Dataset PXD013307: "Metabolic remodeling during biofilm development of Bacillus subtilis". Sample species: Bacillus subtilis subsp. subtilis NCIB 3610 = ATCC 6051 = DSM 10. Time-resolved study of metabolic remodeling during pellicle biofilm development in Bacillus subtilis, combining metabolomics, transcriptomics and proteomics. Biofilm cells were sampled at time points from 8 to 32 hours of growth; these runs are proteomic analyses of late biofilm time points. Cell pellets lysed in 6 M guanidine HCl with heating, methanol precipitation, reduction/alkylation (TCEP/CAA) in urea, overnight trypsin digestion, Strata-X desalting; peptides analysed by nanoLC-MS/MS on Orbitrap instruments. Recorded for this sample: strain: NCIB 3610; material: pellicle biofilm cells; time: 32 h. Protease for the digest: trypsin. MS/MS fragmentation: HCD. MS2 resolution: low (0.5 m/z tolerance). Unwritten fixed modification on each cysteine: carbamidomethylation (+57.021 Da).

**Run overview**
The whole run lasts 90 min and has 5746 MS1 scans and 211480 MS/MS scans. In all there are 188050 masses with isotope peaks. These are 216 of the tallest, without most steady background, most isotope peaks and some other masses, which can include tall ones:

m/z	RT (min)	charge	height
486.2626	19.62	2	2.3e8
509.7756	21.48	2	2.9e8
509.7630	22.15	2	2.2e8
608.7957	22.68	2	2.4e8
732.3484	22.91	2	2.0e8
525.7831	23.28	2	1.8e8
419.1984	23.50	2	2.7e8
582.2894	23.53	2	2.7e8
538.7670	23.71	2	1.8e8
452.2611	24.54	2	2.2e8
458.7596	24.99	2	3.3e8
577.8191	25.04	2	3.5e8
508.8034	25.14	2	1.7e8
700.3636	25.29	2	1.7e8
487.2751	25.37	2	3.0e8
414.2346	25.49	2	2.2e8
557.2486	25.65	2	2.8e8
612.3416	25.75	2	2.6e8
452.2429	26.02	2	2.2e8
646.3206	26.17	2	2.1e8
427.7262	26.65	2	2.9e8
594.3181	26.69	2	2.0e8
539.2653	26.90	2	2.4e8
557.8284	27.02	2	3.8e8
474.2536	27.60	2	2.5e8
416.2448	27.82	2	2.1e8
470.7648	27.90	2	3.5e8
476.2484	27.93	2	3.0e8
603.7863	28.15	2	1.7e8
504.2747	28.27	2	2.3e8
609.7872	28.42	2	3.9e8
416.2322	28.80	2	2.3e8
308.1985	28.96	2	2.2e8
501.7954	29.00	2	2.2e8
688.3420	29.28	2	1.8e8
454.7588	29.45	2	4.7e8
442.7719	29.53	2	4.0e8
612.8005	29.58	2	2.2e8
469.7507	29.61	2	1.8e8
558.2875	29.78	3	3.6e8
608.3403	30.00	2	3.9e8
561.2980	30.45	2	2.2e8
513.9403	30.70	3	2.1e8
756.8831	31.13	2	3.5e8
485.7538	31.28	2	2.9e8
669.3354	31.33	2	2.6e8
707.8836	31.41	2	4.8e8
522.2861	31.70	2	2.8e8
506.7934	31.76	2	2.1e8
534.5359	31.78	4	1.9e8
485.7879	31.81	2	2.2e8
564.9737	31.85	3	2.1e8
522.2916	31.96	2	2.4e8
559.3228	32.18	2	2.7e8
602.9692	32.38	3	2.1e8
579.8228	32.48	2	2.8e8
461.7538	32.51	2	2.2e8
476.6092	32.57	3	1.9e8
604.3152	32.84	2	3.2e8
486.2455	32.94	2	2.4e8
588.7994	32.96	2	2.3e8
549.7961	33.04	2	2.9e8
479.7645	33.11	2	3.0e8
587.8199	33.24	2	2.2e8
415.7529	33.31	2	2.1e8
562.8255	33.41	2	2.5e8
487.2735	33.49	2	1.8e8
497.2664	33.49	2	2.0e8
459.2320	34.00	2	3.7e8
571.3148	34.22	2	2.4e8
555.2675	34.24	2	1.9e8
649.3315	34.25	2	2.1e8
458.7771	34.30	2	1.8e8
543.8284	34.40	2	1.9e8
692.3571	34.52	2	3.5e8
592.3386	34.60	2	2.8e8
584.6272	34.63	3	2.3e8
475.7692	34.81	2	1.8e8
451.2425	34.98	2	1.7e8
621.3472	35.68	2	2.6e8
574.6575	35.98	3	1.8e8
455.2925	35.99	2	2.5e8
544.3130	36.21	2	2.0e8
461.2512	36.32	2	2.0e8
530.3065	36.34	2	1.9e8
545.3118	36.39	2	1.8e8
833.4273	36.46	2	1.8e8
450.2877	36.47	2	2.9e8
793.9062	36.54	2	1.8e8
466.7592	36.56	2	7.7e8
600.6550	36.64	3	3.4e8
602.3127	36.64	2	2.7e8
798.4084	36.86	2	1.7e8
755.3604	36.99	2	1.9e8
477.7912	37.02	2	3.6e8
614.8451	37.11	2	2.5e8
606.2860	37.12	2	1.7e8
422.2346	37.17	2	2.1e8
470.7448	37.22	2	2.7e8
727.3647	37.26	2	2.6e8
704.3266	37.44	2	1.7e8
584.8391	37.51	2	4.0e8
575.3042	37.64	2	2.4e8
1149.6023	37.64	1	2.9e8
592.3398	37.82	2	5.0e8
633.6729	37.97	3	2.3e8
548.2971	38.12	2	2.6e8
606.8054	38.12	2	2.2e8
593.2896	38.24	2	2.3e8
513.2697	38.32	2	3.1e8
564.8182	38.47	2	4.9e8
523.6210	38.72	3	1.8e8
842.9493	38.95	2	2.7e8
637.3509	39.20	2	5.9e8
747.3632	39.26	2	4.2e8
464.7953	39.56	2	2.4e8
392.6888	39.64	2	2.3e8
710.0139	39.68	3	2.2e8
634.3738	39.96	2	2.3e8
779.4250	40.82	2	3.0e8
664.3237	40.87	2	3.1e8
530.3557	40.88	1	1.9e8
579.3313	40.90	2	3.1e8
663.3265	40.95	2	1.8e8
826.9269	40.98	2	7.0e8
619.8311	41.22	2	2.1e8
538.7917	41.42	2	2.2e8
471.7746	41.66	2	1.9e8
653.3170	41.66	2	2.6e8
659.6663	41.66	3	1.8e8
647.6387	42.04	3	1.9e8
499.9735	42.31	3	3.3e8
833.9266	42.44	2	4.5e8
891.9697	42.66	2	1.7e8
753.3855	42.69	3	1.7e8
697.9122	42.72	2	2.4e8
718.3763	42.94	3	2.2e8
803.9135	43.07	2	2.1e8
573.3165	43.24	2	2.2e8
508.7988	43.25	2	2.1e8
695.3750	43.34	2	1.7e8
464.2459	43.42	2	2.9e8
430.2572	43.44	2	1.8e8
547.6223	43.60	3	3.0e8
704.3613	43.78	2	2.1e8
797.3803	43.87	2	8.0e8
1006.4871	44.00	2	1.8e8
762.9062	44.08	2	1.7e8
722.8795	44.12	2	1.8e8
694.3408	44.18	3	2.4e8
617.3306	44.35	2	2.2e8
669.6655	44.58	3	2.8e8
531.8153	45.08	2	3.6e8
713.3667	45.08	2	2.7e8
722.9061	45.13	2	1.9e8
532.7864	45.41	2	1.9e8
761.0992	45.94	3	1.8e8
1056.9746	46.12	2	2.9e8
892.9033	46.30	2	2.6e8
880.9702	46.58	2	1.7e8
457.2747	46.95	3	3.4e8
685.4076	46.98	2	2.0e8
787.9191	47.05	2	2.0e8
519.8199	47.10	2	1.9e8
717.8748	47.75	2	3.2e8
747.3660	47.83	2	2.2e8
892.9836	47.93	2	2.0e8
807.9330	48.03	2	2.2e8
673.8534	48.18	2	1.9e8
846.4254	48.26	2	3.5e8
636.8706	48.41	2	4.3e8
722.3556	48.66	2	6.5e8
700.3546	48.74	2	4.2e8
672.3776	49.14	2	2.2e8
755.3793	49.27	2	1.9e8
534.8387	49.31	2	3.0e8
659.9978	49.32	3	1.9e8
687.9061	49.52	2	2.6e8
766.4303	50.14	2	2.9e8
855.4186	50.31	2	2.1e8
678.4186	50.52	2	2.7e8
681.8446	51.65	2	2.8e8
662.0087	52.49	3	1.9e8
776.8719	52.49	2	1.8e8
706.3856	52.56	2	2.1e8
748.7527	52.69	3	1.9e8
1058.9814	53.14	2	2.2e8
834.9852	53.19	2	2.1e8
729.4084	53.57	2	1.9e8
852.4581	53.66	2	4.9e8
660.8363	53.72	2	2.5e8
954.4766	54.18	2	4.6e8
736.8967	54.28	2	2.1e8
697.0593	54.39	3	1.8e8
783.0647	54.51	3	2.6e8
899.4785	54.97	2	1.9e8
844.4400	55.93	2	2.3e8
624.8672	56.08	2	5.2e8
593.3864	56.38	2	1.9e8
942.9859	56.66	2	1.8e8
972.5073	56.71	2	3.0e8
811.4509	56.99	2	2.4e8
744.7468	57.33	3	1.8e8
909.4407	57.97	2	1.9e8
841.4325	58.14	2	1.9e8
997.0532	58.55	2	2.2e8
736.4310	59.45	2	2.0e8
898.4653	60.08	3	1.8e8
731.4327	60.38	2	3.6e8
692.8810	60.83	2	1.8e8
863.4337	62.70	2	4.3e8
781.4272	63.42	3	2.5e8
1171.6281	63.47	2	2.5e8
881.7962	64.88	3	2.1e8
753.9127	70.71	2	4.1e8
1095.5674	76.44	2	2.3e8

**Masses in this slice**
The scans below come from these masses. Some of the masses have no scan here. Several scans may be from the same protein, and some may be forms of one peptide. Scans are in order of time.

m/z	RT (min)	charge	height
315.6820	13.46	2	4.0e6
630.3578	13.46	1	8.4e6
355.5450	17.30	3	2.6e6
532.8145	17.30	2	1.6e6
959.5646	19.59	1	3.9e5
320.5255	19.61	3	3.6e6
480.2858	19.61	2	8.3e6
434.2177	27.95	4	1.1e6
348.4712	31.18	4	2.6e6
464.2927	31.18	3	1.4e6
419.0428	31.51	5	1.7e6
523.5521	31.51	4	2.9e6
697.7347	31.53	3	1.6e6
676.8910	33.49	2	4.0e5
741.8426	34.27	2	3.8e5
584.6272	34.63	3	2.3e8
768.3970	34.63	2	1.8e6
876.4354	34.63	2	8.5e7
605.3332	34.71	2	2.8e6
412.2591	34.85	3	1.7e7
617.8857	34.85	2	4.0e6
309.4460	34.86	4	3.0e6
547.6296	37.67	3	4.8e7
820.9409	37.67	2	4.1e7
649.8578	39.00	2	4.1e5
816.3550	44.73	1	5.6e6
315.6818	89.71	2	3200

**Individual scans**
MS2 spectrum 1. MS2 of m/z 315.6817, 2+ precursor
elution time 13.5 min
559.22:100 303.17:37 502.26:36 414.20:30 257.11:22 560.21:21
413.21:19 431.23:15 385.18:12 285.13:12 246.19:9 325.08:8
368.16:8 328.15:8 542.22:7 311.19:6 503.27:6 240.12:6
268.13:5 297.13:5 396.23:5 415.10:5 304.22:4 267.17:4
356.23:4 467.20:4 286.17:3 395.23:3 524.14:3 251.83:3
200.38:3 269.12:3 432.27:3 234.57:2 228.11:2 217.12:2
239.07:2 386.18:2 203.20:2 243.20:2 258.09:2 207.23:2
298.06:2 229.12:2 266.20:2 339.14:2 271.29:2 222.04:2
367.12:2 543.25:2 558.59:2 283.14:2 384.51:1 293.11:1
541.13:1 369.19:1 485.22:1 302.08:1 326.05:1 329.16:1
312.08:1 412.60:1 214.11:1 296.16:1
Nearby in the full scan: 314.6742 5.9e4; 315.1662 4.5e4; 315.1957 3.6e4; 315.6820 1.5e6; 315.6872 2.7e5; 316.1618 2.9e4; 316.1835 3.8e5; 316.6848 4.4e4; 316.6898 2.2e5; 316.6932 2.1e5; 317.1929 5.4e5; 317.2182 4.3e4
Proposed sequence: AGAQGVK - 0.99
From: Small ribosomal subunit protein uS3 (rpsC, P21465)
Fragment assignments: y6 at 559.22; y3 at 303.17; y5 at 502.26; y4-NH3 at 414.20; y6 M+1 at 560.21; y4-H2O at 413.21; y4 at 431.23; b5 at 385.18; y3-H2O at 285.13; y2 at 246.19; b5-NH3 at 368.16; b4 at 328.15; y6-NH3 at 542.22; b4-NH3 at 311.19; y5 M+1 at 503.27; y4-NH3 M+1 at 415.10; b6-NH3 at 467.20; y4 M+1 at 432.27; y2-H2O at 228.11; b5 M+1 at 386.18; y6-NH3 M+1 at 543.25; b5-NH3 M+1 at 369.19

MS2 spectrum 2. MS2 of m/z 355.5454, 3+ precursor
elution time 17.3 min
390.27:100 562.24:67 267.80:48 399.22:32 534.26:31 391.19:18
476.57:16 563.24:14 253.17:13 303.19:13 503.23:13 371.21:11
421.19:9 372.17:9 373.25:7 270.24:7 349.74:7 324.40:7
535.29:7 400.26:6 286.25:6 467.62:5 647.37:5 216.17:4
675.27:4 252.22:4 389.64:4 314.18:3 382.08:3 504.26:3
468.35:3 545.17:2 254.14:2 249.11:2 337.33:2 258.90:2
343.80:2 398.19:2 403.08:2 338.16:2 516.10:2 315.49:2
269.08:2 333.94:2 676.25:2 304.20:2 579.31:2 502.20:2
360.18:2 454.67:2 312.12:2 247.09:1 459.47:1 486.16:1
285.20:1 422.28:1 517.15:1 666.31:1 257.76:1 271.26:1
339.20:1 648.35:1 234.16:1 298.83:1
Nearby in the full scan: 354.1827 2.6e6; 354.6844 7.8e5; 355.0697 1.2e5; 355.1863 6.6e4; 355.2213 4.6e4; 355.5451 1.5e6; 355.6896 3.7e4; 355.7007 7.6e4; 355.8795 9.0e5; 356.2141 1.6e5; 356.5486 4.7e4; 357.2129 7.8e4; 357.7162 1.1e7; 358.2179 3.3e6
Proposed sequence: IREYISKR - 0.99
From: Small ribosomal subunit protein uS3 (rpsC, P21465)
Fragment assignments: y3 at 390.27; b4 at 562.24; b3 at 399.22; y3 M+1 at 391.19; y7 2+ at 476.57; b4 M+1 at 563.24; b2-NH3 at 253.17; y2 at 303.19; y4 at 503.23; a3 at 371.21; b2 at 270.24; b3 M+1 at 400.26; b5 at 675.27; y4 M+1 at 504.26; b5 M+1 at 676.25

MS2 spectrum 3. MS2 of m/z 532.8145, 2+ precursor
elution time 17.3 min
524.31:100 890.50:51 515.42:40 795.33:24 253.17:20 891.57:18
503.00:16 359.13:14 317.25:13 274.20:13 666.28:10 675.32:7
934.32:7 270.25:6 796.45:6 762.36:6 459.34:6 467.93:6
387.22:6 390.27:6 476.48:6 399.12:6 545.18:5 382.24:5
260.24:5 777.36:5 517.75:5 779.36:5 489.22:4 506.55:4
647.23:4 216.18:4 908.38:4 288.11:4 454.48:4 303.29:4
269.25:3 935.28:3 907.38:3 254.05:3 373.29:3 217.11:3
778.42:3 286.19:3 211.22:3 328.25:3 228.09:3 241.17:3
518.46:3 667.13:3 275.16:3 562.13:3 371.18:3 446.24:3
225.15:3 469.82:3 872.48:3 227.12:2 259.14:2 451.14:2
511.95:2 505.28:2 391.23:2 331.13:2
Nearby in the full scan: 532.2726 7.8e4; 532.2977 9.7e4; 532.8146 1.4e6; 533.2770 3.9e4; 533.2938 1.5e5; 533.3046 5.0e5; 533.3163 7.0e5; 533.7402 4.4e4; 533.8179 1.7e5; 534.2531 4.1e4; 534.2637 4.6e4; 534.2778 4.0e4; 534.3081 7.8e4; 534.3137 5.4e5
The same neutral mass as scan 2, in a different charge state and at about the same time. The peaks in common include that scan's b2, b3, b4, b5, y2, y3 and y4.
Proposed sequence: IREYISKR - 0.99
From: Small ribosomal subunit protein uS3 (rpsC, P21465)
Fragment assignments: b7 at 890.50; y6 at 795.33; b2-NH3 at 253.17; b7 M+1 at 891.57; y4 at 503.00; y5 at 666.28; b5 at 675.32; b2 at 270.25; y6 M+1 at 796.45; b6 at 762.36; y3 at 390.27; b3 at 399.12; b4-NH3 at 545.18; b3-NH3 at 382.24; y6-H2O at 777.36; y2 at 303.29; y5 M+1 at 667.13; b4 at 562.13; a3 at 371.18; b7-H2O at 872.48; y3 M+1 at 391.23

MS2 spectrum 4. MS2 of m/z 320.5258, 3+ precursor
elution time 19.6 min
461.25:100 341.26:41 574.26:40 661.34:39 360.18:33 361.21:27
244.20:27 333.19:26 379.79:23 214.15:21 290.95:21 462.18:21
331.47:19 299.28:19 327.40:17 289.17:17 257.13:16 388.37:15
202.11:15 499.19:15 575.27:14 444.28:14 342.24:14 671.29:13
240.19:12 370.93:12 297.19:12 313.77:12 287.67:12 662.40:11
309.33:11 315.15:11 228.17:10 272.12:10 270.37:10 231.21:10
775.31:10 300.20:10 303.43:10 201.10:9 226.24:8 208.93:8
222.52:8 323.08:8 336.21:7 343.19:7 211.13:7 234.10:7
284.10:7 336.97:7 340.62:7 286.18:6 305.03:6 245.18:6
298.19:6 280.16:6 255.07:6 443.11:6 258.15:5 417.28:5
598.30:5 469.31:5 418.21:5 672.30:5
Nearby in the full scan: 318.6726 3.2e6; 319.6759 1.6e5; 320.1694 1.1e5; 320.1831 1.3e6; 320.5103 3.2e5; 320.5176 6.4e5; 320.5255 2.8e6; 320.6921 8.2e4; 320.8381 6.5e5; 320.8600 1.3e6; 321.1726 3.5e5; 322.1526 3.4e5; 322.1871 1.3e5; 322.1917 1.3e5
Proposed sequence: ALNSLTGKR - 0.99
From: Small ribosomal subunit protein uS3 (rpsC, P21465)
Fragment assignments: y4 at 461.25; y5 at 574.26; y6 at 661.34; y3 at 360.18; y4 M+1 at 462.18; y6 2+ at 331.47; y7 2+ at 388.37; b5 at 499.19; y5 M+1 at 575.27; y5 2+ at 287.67; y6 M+1 at 662.40; y4 2+ at 231.21; y7 at 775.31; y2-NH3 at 286.18

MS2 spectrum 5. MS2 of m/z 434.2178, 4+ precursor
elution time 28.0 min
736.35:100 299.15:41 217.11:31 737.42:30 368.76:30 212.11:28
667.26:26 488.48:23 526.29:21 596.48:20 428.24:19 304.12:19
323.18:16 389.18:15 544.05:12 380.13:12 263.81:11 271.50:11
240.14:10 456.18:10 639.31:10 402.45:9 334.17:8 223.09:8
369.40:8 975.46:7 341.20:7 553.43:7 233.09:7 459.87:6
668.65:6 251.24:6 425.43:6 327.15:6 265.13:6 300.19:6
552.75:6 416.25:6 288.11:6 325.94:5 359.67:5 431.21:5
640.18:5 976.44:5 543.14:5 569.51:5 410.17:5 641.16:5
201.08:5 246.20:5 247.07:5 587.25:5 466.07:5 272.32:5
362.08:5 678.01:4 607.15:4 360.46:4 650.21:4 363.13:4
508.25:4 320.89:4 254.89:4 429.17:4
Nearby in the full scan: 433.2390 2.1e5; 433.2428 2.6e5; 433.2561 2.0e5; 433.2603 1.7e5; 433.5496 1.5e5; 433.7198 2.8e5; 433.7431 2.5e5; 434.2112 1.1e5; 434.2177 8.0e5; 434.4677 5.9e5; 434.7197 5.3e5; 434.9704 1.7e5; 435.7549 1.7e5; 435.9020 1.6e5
Proposed sequence: SEYYSEGT[-18.0106]VPLHTLR - 0.85; alternatively something unlisted - 0.15
From: Small ribosomal subunit protein uS3 (rpsC, P21465)
Fragment assignments: y6 at 736.35; b2 at 217.11; y6 M+1 at 737.42; y6 2+ or y10 3+ at 368.76; y9 2+ at 488.48; y4 at 526.29; y11 2+ at 596.48; y3 at 389.18; b3 at 380.13; y4 2+ at 263.81; y5 at 639.31; y9 at 975.46; y8 2+ at 459.87; y10 2+ at 552.75; y2 at 288.11; y5 M+1 at 640.18; y9 M+1 at 976.44; b4 at 543.14; b3-H2O at 362.08; y12 2+ at 678.01; y4-H2O at 508.25

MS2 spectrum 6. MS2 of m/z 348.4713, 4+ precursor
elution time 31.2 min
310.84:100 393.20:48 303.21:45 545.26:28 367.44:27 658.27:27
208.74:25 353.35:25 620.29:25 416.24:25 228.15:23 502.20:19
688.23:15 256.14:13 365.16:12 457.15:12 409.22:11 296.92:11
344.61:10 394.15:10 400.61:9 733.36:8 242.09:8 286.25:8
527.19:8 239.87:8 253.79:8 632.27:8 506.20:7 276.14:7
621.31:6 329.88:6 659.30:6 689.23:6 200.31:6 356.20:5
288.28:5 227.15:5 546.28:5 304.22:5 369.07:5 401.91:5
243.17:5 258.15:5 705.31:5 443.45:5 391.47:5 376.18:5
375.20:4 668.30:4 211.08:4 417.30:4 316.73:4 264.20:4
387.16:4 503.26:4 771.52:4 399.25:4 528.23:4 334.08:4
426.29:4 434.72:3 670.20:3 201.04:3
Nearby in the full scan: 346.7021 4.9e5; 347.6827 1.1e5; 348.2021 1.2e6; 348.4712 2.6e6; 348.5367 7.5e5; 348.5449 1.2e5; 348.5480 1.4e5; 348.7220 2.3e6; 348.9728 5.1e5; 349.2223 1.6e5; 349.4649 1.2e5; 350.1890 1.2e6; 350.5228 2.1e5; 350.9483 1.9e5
Proposed sequence: RVHINILEIKR - 0.99
From: Small ribosomal subunit protein uS3 (rpsC, P21465)
Fragment assignments: b5 2+ at 310.84; b3 at 393.20; y2 at 303.21; y4 at 545.26; b6 2+ at 367.44; y5 at 658.27; y3 2+ at 208.74; b5 at 620.29; y3 at 416.24; a2 at 228.15; b2 at 256.14; a3 at 365.16; b3 M+1 at 394.15; b6 at 733.36; b4 at 506.20; b5 M+1 at 621.31; y5 M+1 at 659.30; y4 M+1 at 546.28; b3-NH3 at 376.18; b3-H2O at 375.20; y3 M+1 at 417.30; y6 at 771.52; y3-NH3 at 399.25

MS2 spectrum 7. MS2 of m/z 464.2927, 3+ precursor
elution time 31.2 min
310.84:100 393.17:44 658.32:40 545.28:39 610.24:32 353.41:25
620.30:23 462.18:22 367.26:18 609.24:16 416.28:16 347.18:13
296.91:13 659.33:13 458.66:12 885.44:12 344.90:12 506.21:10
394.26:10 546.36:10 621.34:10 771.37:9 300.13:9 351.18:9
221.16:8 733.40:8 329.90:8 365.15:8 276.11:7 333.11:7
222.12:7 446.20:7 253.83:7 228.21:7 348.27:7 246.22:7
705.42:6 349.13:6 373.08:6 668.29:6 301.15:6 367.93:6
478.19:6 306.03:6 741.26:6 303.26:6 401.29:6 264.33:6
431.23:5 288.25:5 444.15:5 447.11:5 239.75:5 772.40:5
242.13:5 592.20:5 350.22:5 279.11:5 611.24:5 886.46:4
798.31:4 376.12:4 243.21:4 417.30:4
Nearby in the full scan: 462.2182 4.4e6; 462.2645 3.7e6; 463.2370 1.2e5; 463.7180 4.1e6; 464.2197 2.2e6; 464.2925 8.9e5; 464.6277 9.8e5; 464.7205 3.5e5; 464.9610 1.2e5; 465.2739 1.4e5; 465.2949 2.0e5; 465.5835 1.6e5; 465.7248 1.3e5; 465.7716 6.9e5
Same neutral mass as scan 6, at another charge and at about the same time. Shared peaks include that scan's b5 2+, b6, b6 2+, y2, y3, y4, y5 and y6.
Proposed sequence: RVHINILEIKR - 0.99
From: Small ribosomal subunit protein uS3 (rpsC, P21465)
Fragment assignments: b5 2+ at 310.84; b3 at 393.17; y5 at 658.32; y4 at 545.28; b5 at 620.30; b6 2+ at 367.26; y3 at 416.28; y5 M+1 at 659.33; y7 at 885.44; b4 at 506.21; b3 M+1 at 394.26; y4 M+1 at 546.36; b5 M+1 at 621.34; y6 at 771.37; b6 at 733.40; a3 at 365.15; y2 at 303.26; y6 M+1 at 772.40; y7 M+1 at 886.46; b3-NH3 at 376.12; y3 M+1 at 417.30

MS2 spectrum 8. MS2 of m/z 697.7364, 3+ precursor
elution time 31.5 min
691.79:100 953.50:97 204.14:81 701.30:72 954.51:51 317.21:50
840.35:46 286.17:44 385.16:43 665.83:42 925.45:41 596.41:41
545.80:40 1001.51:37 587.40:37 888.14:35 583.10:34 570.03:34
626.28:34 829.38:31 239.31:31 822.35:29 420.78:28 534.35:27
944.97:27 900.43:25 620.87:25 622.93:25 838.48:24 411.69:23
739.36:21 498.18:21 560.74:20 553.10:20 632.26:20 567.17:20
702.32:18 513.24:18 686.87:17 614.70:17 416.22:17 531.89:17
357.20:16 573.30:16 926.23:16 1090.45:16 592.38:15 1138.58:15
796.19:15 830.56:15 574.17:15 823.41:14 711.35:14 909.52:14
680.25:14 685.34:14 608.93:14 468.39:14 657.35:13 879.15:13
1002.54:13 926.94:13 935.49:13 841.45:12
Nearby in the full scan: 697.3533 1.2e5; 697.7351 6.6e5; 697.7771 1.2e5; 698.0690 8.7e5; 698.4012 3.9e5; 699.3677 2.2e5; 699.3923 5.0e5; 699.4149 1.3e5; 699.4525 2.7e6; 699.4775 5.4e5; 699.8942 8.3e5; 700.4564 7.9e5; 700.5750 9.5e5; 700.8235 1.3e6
Proposed sequence: AANRVNITIHTAKPGMVIGK - 0.99
From: Small ribosomal subunit protein uS3 (rpsC, P21465)
Fragment assignments: p-H2O 3+ at 691.79; b9 at 953.50; y2 at 204.14; y7 at 701.30; b9 M+1 at 954.51; y3 at 317.21; b8 or y16 2+ at 840.35; b11 2+ at 596.41; b10 2+ at 545.80; y10 at 1001.51; b17 2+ at 888.14; y11 2+ at 570.03; b6 or y12 2+ at 626.28; y8 at 829.38; b8-H2O at 822.35; b8 2+ at 420.78; b18 2+ at 944.97; y9 at 900.43; b12-H2O 2+ at 622.93; b16 2+ at 838.48; b7 at 739.36; b12 2+ at 632.26; y7 M+1 at 702.32; b13-H2O 2+ at 686.87; y4 at 416.22; b10 at 1090.45; y11 at 1138.58; y8 M+1 at 830.56; a7 at 711.35; b17-H2O 2+ at 879.15; y10 M+1 at 1002.54; b9-H2O or b18-H2O 2+ at 935.49

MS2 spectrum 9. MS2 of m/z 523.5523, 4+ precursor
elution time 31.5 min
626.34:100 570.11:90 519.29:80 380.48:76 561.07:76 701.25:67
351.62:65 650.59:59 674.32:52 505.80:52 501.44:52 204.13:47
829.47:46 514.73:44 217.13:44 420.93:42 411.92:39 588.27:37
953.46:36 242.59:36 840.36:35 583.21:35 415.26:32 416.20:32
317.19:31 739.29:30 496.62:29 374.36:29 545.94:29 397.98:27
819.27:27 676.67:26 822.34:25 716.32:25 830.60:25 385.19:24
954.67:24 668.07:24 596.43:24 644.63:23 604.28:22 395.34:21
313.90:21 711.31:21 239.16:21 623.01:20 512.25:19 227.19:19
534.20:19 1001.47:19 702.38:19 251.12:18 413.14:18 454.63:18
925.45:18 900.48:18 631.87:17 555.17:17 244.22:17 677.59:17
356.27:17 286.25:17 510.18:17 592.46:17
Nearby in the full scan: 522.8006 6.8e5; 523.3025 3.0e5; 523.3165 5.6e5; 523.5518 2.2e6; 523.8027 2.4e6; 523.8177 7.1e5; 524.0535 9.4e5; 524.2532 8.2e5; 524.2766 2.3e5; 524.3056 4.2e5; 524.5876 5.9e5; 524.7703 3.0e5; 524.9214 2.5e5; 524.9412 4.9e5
Same neutral mass as scan 8, in a different charge state and at about the same time. Recurring here: that scan's y2, y3, y4, y7, y8, y9, y10 and y11 2+.
Proposed sequence: AANRVNITIHTAKPGMVIGK - 0.99
From: Small ribosomal subunit protein uS3 (rpsC, P21465)
Fragment assignments: y12 2+ or b6 at 626.34; y11 2+ at 570.11; p-H2O 4+ at 519.29; y11 3+ at 380.48; y7 at 701.25; y18 3+ at 650.59; y19 3+ at 674.32; y10 2+ at 501.44; y2 at 204.13; y8 at 829.47; b8 2+ at 420.93; b9 at 953.46; b8 or y16 2+ at 840.36; y8 2+ at 415.26; y4 at 416.20; y3 at 317.19; b7 at 739.29; b10 2+ at 545.94; b8-H2O at 822.34; y8 M+1 at 830.60; a4 at 385.19; b11 2+ at 596.43; y6 at 604.28; b6 2+ at 313.90; b3-H2O at 239.16; b12-H2O 2+ at 623.01; b5 at 512.25; y10 at 1001.47; y7 M+1 at 702.38; y9 at 900.48; b12 2+ at 631.87

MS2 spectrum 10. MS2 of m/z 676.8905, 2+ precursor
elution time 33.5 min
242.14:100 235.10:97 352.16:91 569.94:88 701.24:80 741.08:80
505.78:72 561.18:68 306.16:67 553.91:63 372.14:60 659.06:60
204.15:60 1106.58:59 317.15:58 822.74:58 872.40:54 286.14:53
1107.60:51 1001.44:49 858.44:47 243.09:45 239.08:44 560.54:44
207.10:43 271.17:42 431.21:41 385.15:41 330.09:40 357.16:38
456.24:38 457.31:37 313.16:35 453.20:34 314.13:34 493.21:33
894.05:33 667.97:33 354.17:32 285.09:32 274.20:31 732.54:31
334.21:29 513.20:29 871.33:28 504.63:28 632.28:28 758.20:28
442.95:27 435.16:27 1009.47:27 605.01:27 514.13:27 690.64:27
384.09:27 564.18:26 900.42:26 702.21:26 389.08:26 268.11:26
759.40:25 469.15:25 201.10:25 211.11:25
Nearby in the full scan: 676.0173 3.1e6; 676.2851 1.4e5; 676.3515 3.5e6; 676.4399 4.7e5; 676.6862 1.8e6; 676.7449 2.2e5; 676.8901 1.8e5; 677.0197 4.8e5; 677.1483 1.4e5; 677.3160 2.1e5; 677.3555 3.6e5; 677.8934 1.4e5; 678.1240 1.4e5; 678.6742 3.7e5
Relative to scan 9, the neutral mass is about 738.41 Da lighter. The peaks in common include scan 9's y2, y3, y7, y9, y10 and y11 2+.
Proposed sequence: TIHTAKPGMVIGK - 0.99
From: Small ribosomal subunit protein uS3 (rpsC, P21465)
Fragment assignments: b3 at 352.16; y11 2+ at 569.94; y7 at 701.24; y2 at 204.15; y3 at 317.15; y10 at 1001.44; b4 at 453.20; p-H2O 2+ at 667.97; b3-H2O at 334.21; b4-H2O at 435.16; y9 at 900.42; y7 M+1 at 702.21; b9 2+ at 469.15

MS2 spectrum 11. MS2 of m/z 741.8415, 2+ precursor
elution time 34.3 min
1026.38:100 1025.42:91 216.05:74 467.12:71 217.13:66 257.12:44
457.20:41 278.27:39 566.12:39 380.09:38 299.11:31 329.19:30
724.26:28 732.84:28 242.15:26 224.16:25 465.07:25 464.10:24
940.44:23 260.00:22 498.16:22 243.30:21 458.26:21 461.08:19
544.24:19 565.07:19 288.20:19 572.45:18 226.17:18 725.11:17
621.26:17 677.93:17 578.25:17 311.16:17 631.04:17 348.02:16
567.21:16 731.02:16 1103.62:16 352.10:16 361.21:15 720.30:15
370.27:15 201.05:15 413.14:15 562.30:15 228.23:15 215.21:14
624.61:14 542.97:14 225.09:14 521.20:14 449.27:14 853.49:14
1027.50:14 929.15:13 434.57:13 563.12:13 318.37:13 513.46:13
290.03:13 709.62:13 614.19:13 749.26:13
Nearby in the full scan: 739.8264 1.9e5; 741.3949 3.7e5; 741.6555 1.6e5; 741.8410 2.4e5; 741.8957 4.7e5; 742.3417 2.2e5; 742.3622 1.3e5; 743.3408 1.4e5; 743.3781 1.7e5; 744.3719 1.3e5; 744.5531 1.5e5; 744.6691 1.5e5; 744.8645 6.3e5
Relative to scan 5, the neutral mass is about 251.17 Da lighter. Recurring here: scan 5's b3 and b4. Moved by the same mass: that scan's y9 to 724.26 (y7 here).
Proposed sequence: SEYYSEGTVPLHT - 0.99
From: Small ribosomal subunit protein uS3 (rpsC, P21465)
Fragment assignments: y4 at 467.12; y2 at 257.12; y5 at 566.12; b3 at 380.09; y7 at 724.26; p-H2O 2+ at 732.84; y9 at 940.44; y7 M+1 at 725.11; y5 M+1 at 567.21; y10 at 1103.62; a3 or y3-H2O at 352.10; y3 at 370.27; b4 at 542.97; y4-H2O at 449.27; y8 at 853.49

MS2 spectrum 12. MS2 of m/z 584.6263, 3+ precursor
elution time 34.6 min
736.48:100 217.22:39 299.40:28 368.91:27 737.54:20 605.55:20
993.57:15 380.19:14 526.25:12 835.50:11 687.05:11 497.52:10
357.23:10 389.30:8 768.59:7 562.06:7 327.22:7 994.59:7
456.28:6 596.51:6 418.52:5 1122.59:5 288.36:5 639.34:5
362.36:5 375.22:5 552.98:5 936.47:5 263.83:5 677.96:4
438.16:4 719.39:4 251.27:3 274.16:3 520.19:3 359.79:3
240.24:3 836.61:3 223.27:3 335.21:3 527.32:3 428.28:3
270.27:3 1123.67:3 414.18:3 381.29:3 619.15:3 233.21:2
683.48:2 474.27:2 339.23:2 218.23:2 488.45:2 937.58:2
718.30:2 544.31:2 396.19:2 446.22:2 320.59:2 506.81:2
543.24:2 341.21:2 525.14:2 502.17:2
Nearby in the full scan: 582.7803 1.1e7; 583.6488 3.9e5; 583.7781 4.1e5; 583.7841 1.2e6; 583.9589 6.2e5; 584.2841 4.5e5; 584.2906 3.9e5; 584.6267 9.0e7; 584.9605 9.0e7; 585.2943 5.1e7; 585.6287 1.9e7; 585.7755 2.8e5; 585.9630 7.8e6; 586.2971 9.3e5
Against scan 5, this peptide measures about 18.01 Da heavier. Recurring here: scan 5's b2, b3, b4, y3, y4, y5 and y6. Moved by the same mass, divided by the ion's charge: scan 5's y9 to 993.57, y9 2+ to 497.52, y10 2+ to 562.06, y11 2+ to 605.55, y12 2+ to 687.05.
Proposed sequence: SEYYSEGTVPLHTLR - 0.99
From: Small ribosomal subunit protein uS3 (rpsC, P21465)
Fragment assignments: y6 at 736.48; b2 at 217.22; y6 2+ or y10-H2O 3+ at 368.91; y6 M+1 at 737.54; y11 2+ at 605.55; y9 at 993.57; b3 at 380.19; y4 at 526.25; y7 at 835.50; y12 2+ at 687.05; y9 2+ at 497.52; y3 at 389.30; y13 2+ at 768.59; y10 2+ at 562.06; y9 M+1 at 994.59; y7 2+ at 418.52; y10 at 1122.59; y5 at 639.34; y6-NH3 at 719.39; y7 M+1 at 836.61; y4 M+1 at 527.32; y10 M+1 at 1123.67; b3 M+1 at 381.29; b4 at 543.24

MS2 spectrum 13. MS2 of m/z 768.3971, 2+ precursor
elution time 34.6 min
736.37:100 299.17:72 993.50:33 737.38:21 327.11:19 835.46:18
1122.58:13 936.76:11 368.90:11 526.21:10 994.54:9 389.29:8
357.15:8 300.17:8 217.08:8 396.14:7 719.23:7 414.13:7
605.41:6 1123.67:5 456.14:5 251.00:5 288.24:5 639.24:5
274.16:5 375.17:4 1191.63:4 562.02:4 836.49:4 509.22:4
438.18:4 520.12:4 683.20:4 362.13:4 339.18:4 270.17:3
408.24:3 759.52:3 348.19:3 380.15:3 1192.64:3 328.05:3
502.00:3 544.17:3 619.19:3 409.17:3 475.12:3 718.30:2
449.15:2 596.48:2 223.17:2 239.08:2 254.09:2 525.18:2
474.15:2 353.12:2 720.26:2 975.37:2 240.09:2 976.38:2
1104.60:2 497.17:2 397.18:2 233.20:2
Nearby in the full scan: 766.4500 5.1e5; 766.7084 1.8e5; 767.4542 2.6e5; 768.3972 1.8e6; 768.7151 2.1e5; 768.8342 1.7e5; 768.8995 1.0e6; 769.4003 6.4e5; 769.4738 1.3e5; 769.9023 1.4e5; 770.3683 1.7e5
Compared with scan 12, the neutral mass is about 216.08 Da lighter. The two peak together, so the shorter may have broken off the longer in the ion source. Shared peaks include scan 12's y3, y4, y5, y6, y7, y9, y10 and y11 2+. Moved by the same mass: scan 12's b4 to 327.11 (b2 here).
Proposed sequence: YYSEGTVPLHTLR - 0.99
From: Small ribosomal subunit protein uS3 (rpsC, P21465)
Fragment assignments: y6 at 736.37; a2 at 299.17; y9 at 993.50; y6 M+1 at 737.38; b2 at 327.11; y7 at 835.46; y10 at 1122.58; y6 2+ at 368.90; y4 at 526.21; y9 M+1 at 994.54; y3 at 389.29; b3-H2O at 396.14; b3 at 414.13; y11 2+ at 605.41; y10 M+1 at 1123.67; y2 at 288.24; y5 at 639.24; y11-H2O at 1191.63; y7 M+1 at 836.49; y4-NH3 at 509.22; b6-H2O at 683.20; y2-H2O at 270.17; y6-H2O at 718.30; b4-H2O at 525.18; y10-H2O at 1104.60; b3-H2O M+1 at 397.18

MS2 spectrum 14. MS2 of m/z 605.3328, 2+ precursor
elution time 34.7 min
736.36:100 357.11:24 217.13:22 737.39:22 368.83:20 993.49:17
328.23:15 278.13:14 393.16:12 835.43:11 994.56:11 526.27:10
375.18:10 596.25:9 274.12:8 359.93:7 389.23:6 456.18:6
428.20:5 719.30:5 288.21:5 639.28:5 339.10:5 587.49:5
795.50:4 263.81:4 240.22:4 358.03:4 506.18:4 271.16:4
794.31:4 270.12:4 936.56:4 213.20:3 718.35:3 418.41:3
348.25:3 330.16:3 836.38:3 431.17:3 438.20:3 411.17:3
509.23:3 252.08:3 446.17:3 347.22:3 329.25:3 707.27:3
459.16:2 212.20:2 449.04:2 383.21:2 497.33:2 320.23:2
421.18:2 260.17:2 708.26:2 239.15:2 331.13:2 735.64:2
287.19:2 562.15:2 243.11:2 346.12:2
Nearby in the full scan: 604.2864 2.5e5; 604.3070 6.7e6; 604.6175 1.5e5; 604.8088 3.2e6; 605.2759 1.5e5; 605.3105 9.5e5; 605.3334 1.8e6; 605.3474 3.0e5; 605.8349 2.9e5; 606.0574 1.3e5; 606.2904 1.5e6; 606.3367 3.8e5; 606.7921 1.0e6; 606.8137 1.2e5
Against scan 13, the neutral mass is about 326.13 Da lighter. The peaks in common include that scan's y2, y3, y4, y5, y6, y6 2+, y7 and y9.
Proposed sequence: SEGTVPLHTLR - 0.99
From: Small ribosomal subunit protein uS3 (rpsC, P21465)
Fragment assignments: y6 at 736.36; b4-H2O at 357.11; b2 at 217.13; y6 M+1 at 737.39; y6 2+ at 368.83; y9 at 993.49; y7 at 835.43; y9 M+1 at 994.56; y4 at 526.27; b4 at 375.18; p-H2O 2+ at 596.25; b3 at 274.12; y3 at 389.23; b5-H2O at 456.18; y2 at 288.21; y5 at 639.28; b4-H2O M+1 at 358.03; y2-NH3 at 271.16; y2-H2O at 270.12; y8 at 936.56; y6-H2O at 718.35; y7 M+1 at 836.38; a4 at 347.22

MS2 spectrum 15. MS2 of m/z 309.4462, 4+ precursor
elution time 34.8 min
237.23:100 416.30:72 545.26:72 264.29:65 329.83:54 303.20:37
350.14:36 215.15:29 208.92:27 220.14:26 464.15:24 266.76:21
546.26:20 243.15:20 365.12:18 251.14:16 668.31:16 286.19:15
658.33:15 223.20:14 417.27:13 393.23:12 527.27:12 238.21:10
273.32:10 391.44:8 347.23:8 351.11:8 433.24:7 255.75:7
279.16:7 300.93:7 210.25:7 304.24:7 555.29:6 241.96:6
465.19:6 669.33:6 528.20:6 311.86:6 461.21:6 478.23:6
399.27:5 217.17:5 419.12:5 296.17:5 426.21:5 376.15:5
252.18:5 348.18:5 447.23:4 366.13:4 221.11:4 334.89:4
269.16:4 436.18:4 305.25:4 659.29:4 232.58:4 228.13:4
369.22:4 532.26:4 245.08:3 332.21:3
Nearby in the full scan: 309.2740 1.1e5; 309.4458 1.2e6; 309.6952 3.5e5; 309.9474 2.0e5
Against scan 6, the neutral mass is about 156.10 Da lighter. Shared peaks include scan 6's y2, y3, y4 and y5. Moved by the same mass: scan 6's b4 to 350.14 (b3 here), b5 to 464.15 (b4 here).
Proposed sequence: VHINILEIKR - 0.99
From: Small ribosomal subunit protein uS3 (rpsC, P21465)
Fragment assignments: y3 at 416.30; y4 at 545.26; y5 2+ at 329.83; y2 at 303.20; b3 at 350.14; b4 at 464.15; y4 M+1 at 546.26; y5 at 658.33; y3 M+1 at 417.27; y4-H2O at 527.27; y4 2+ at 273.32; b3 M+1 at 351.11; b4 M+1 at 465.19; y5 M+1 at 659.29

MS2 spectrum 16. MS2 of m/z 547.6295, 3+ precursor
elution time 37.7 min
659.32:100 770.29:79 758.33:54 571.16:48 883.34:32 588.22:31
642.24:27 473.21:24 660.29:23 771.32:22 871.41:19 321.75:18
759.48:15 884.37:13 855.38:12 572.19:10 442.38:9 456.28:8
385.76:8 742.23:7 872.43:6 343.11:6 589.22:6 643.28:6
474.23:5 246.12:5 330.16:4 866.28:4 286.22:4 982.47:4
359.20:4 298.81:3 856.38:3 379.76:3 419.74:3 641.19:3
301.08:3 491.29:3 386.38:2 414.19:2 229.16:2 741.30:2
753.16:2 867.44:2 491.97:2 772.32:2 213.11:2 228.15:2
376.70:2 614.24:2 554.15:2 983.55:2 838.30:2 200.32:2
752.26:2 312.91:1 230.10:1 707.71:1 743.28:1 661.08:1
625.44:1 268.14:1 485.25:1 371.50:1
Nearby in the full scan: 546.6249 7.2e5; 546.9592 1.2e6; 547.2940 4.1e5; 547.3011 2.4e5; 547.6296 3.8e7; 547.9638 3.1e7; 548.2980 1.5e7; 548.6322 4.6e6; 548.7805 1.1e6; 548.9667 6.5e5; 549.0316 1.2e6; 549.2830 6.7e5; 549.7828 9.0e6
Proposed sequence: RADLDAQLVADNIAR - 0.99
From: Small ribosomal subunit protein uS3 (rpsC, P21465)
Fragment assignments: y6 at 659.32; b7 at 770.29; y7 at 758.33; b5 at 571.16; b8 at 883.34; y5 at 588.22; y4 at 473.21; y6 M+1 at 660.29; b7 M+1 at 771.32; y8 at 871.41; b6 2+ at 321.75; y7 M+1 at 759.48; b8 M+1 at 884.37; a8 at 855.38; b5 M+1 at 572.19; b8 2+ at 442.38; b7 2+ at 385.76; y8 M+1 at 872.43; b3 at 343.11; y5 M+1 at 589.22; y4 M+1 at 474.23; y2 at 246.12; y6 2+ at 330.16; b9 at 982.47; y3 at 359.20; y7 2+ at 379.76; y7-NH3 at 741.30; b9 M+1 at 983.55

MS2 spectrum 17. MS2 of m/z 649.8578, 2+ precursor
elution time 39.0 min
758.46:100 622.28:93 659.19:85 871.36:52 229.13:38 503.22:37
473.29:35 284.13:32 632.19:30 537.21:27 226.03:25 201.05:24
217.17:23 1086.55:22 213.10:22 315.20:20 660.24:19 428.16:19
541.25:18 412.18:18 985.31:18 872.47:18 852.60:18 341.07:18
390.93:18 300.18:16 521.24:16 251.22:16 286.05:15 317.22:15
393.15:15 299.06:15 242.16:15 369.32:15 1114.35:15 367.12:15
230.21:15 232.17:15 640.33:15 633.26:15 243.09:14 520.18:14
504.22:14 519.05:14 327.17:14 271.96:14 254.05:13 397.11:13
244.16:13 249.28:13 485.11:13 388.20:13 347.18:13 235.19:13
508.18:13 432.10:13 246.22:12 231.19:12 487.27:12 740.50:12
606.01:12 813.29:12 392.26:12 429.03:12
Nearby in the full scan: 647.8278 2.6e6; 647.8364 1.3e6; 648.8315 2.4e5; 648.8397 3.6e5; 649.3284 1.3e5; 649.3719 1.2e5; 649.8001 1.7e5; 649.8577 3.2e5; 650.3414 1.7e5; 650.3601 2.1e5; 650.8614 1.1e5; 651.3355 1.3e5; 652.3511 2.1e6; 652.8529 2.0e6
Against scan 16, the neutral mass is about 342.17 Da lighter. The peaks in common include scan 16's y2, y4, y6, y7 and y8. Moved by the same mass: scan 16's b5 to 229.13 (b2 here), b7 to 428.16 (b4 here), b8 to 541.25 (b5 here), b9 to 640.33 (b6 here).
Proposed sequence: LDAQLVADNIAR - 0.99
From: Small ribosomal subunit protein uS3 (rpsC, P21465)
Fragment assignments: y7 at 758.46; b6-H2O at 622.28; y6 at 659.19; y8 at 871.36; b2 at 229.13; y4 at 473.29; a2 at 201.05; y6 M+1 at 660.24; b4 at 428.16; b5 at 541.25; y8 M+1 at 872.47; b3 at 300.18; b6 at 640.33; y2 at 246.22

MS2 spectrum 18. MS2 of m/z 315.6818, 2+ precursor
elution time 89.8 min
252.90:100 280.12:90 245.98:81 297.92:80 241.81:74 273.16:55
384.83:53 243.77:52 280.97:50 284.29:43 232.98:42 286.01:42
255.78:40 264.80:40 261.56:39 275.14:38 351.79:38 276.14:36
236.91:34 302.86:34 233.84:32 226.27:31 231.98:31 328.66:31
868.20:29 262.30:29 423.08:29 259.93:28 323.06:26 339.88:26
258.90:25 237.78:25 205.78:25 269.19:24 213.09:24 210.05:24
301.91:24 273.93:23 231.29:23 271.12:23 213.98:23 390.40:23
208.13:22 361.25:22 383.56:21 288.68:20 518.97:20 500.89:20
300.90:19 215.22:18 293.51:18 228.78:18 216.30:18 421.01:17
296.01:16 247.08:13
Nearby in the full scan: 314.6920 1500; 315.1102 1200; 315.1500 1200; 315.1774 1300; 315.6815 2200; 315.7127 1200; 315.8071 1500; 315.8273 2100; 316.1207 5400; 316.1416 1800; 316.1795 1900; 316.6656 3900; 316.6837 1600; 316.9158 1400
The same precursor as scan 1, but 76 min later. Recurring here: scan 1's b5, y2 and y3.
Proposed sequence: AGAQGVK - 0.85; alternatively something unlisted - 0.15
From: Small ribosomal subunit protein uS3 (rpsC, P21465)
Fragment assignments: y6 2+ at 280.12; y2 at 245.98; b5 at 384.83; y3 at 302.86

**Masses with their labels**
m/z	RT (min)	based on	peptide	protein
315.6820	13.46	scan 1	AGAQGVK	rpsC
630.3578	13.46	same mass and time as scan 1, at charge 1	AGAQGVK	rpsC
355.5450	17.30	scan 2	IREYISKR	rpsC
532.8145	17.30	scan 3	IREYISKR	rpsC
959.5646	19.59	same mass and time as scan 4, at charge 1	ALNSLTGKR	rpsC
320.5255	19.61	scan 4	ALNSLTGKR	rpsC
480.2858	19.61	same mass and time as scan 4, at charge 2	ALNSLTGKR	rpsC
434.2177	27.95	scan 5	SEYYSEGT[-18.0106]VPLHTLR	rpsC
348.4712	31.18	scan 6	RVHINILEIKR	rpsC
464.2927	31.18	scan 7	RVHINILEIKR	rpsC
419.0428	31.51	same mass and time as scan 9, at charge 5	AANRVNITIHTAKPGMVIGK	rpsC
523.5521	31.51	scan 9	AANRVNITIHTAKPGMVIGK	rpsC
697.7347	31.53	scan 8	AANRVNITIHTAKPGMVIGK	rpsC
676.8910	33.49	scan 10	TIHTAKPGMVIGK	rpsC
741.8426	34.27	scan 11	SEYYSEGTVPLHT	rpsC
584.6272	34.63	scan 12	SEYYSEGTVPLHTLR	rpsC
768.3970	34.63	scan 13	YYSEGTVPLHTLR	rpsC
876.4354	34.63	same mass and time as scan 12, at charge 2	SEYYSEGTVPLHTLR	rpsC
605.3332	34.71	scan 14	SEGTVPLHTLR	rpsC
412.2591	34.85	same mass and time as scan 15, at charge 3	VHINILEIKR	rpsC
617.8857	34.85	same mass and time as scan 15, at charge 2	VHINILEIKR	rpsC
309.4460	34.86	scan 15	VHINILEIKR	rpsC
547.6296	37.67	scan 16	RADLDAQLVADNIAR	rpsC
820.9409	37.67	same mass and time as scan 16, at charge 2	RADLDAQLVADNIAR	rpsC
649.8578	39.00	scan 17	LDAQLVADNIAR	rpsC
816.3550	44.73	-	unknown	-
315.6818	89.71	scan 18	AGAQGVK	rpsC

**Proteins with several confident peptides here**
- Scans 1, 2, 3, 4, 5, 6, 7, 8, 9, 10, 11, 12, 13, 14, 15, 16, 17 and 18: 13 peptides of Small ribosomal subunit protein uS3 (rpsC, P21465). These scans cover residues 38-45, 59-78, 89-121, 143-149 and 164-178 of its 218 residues.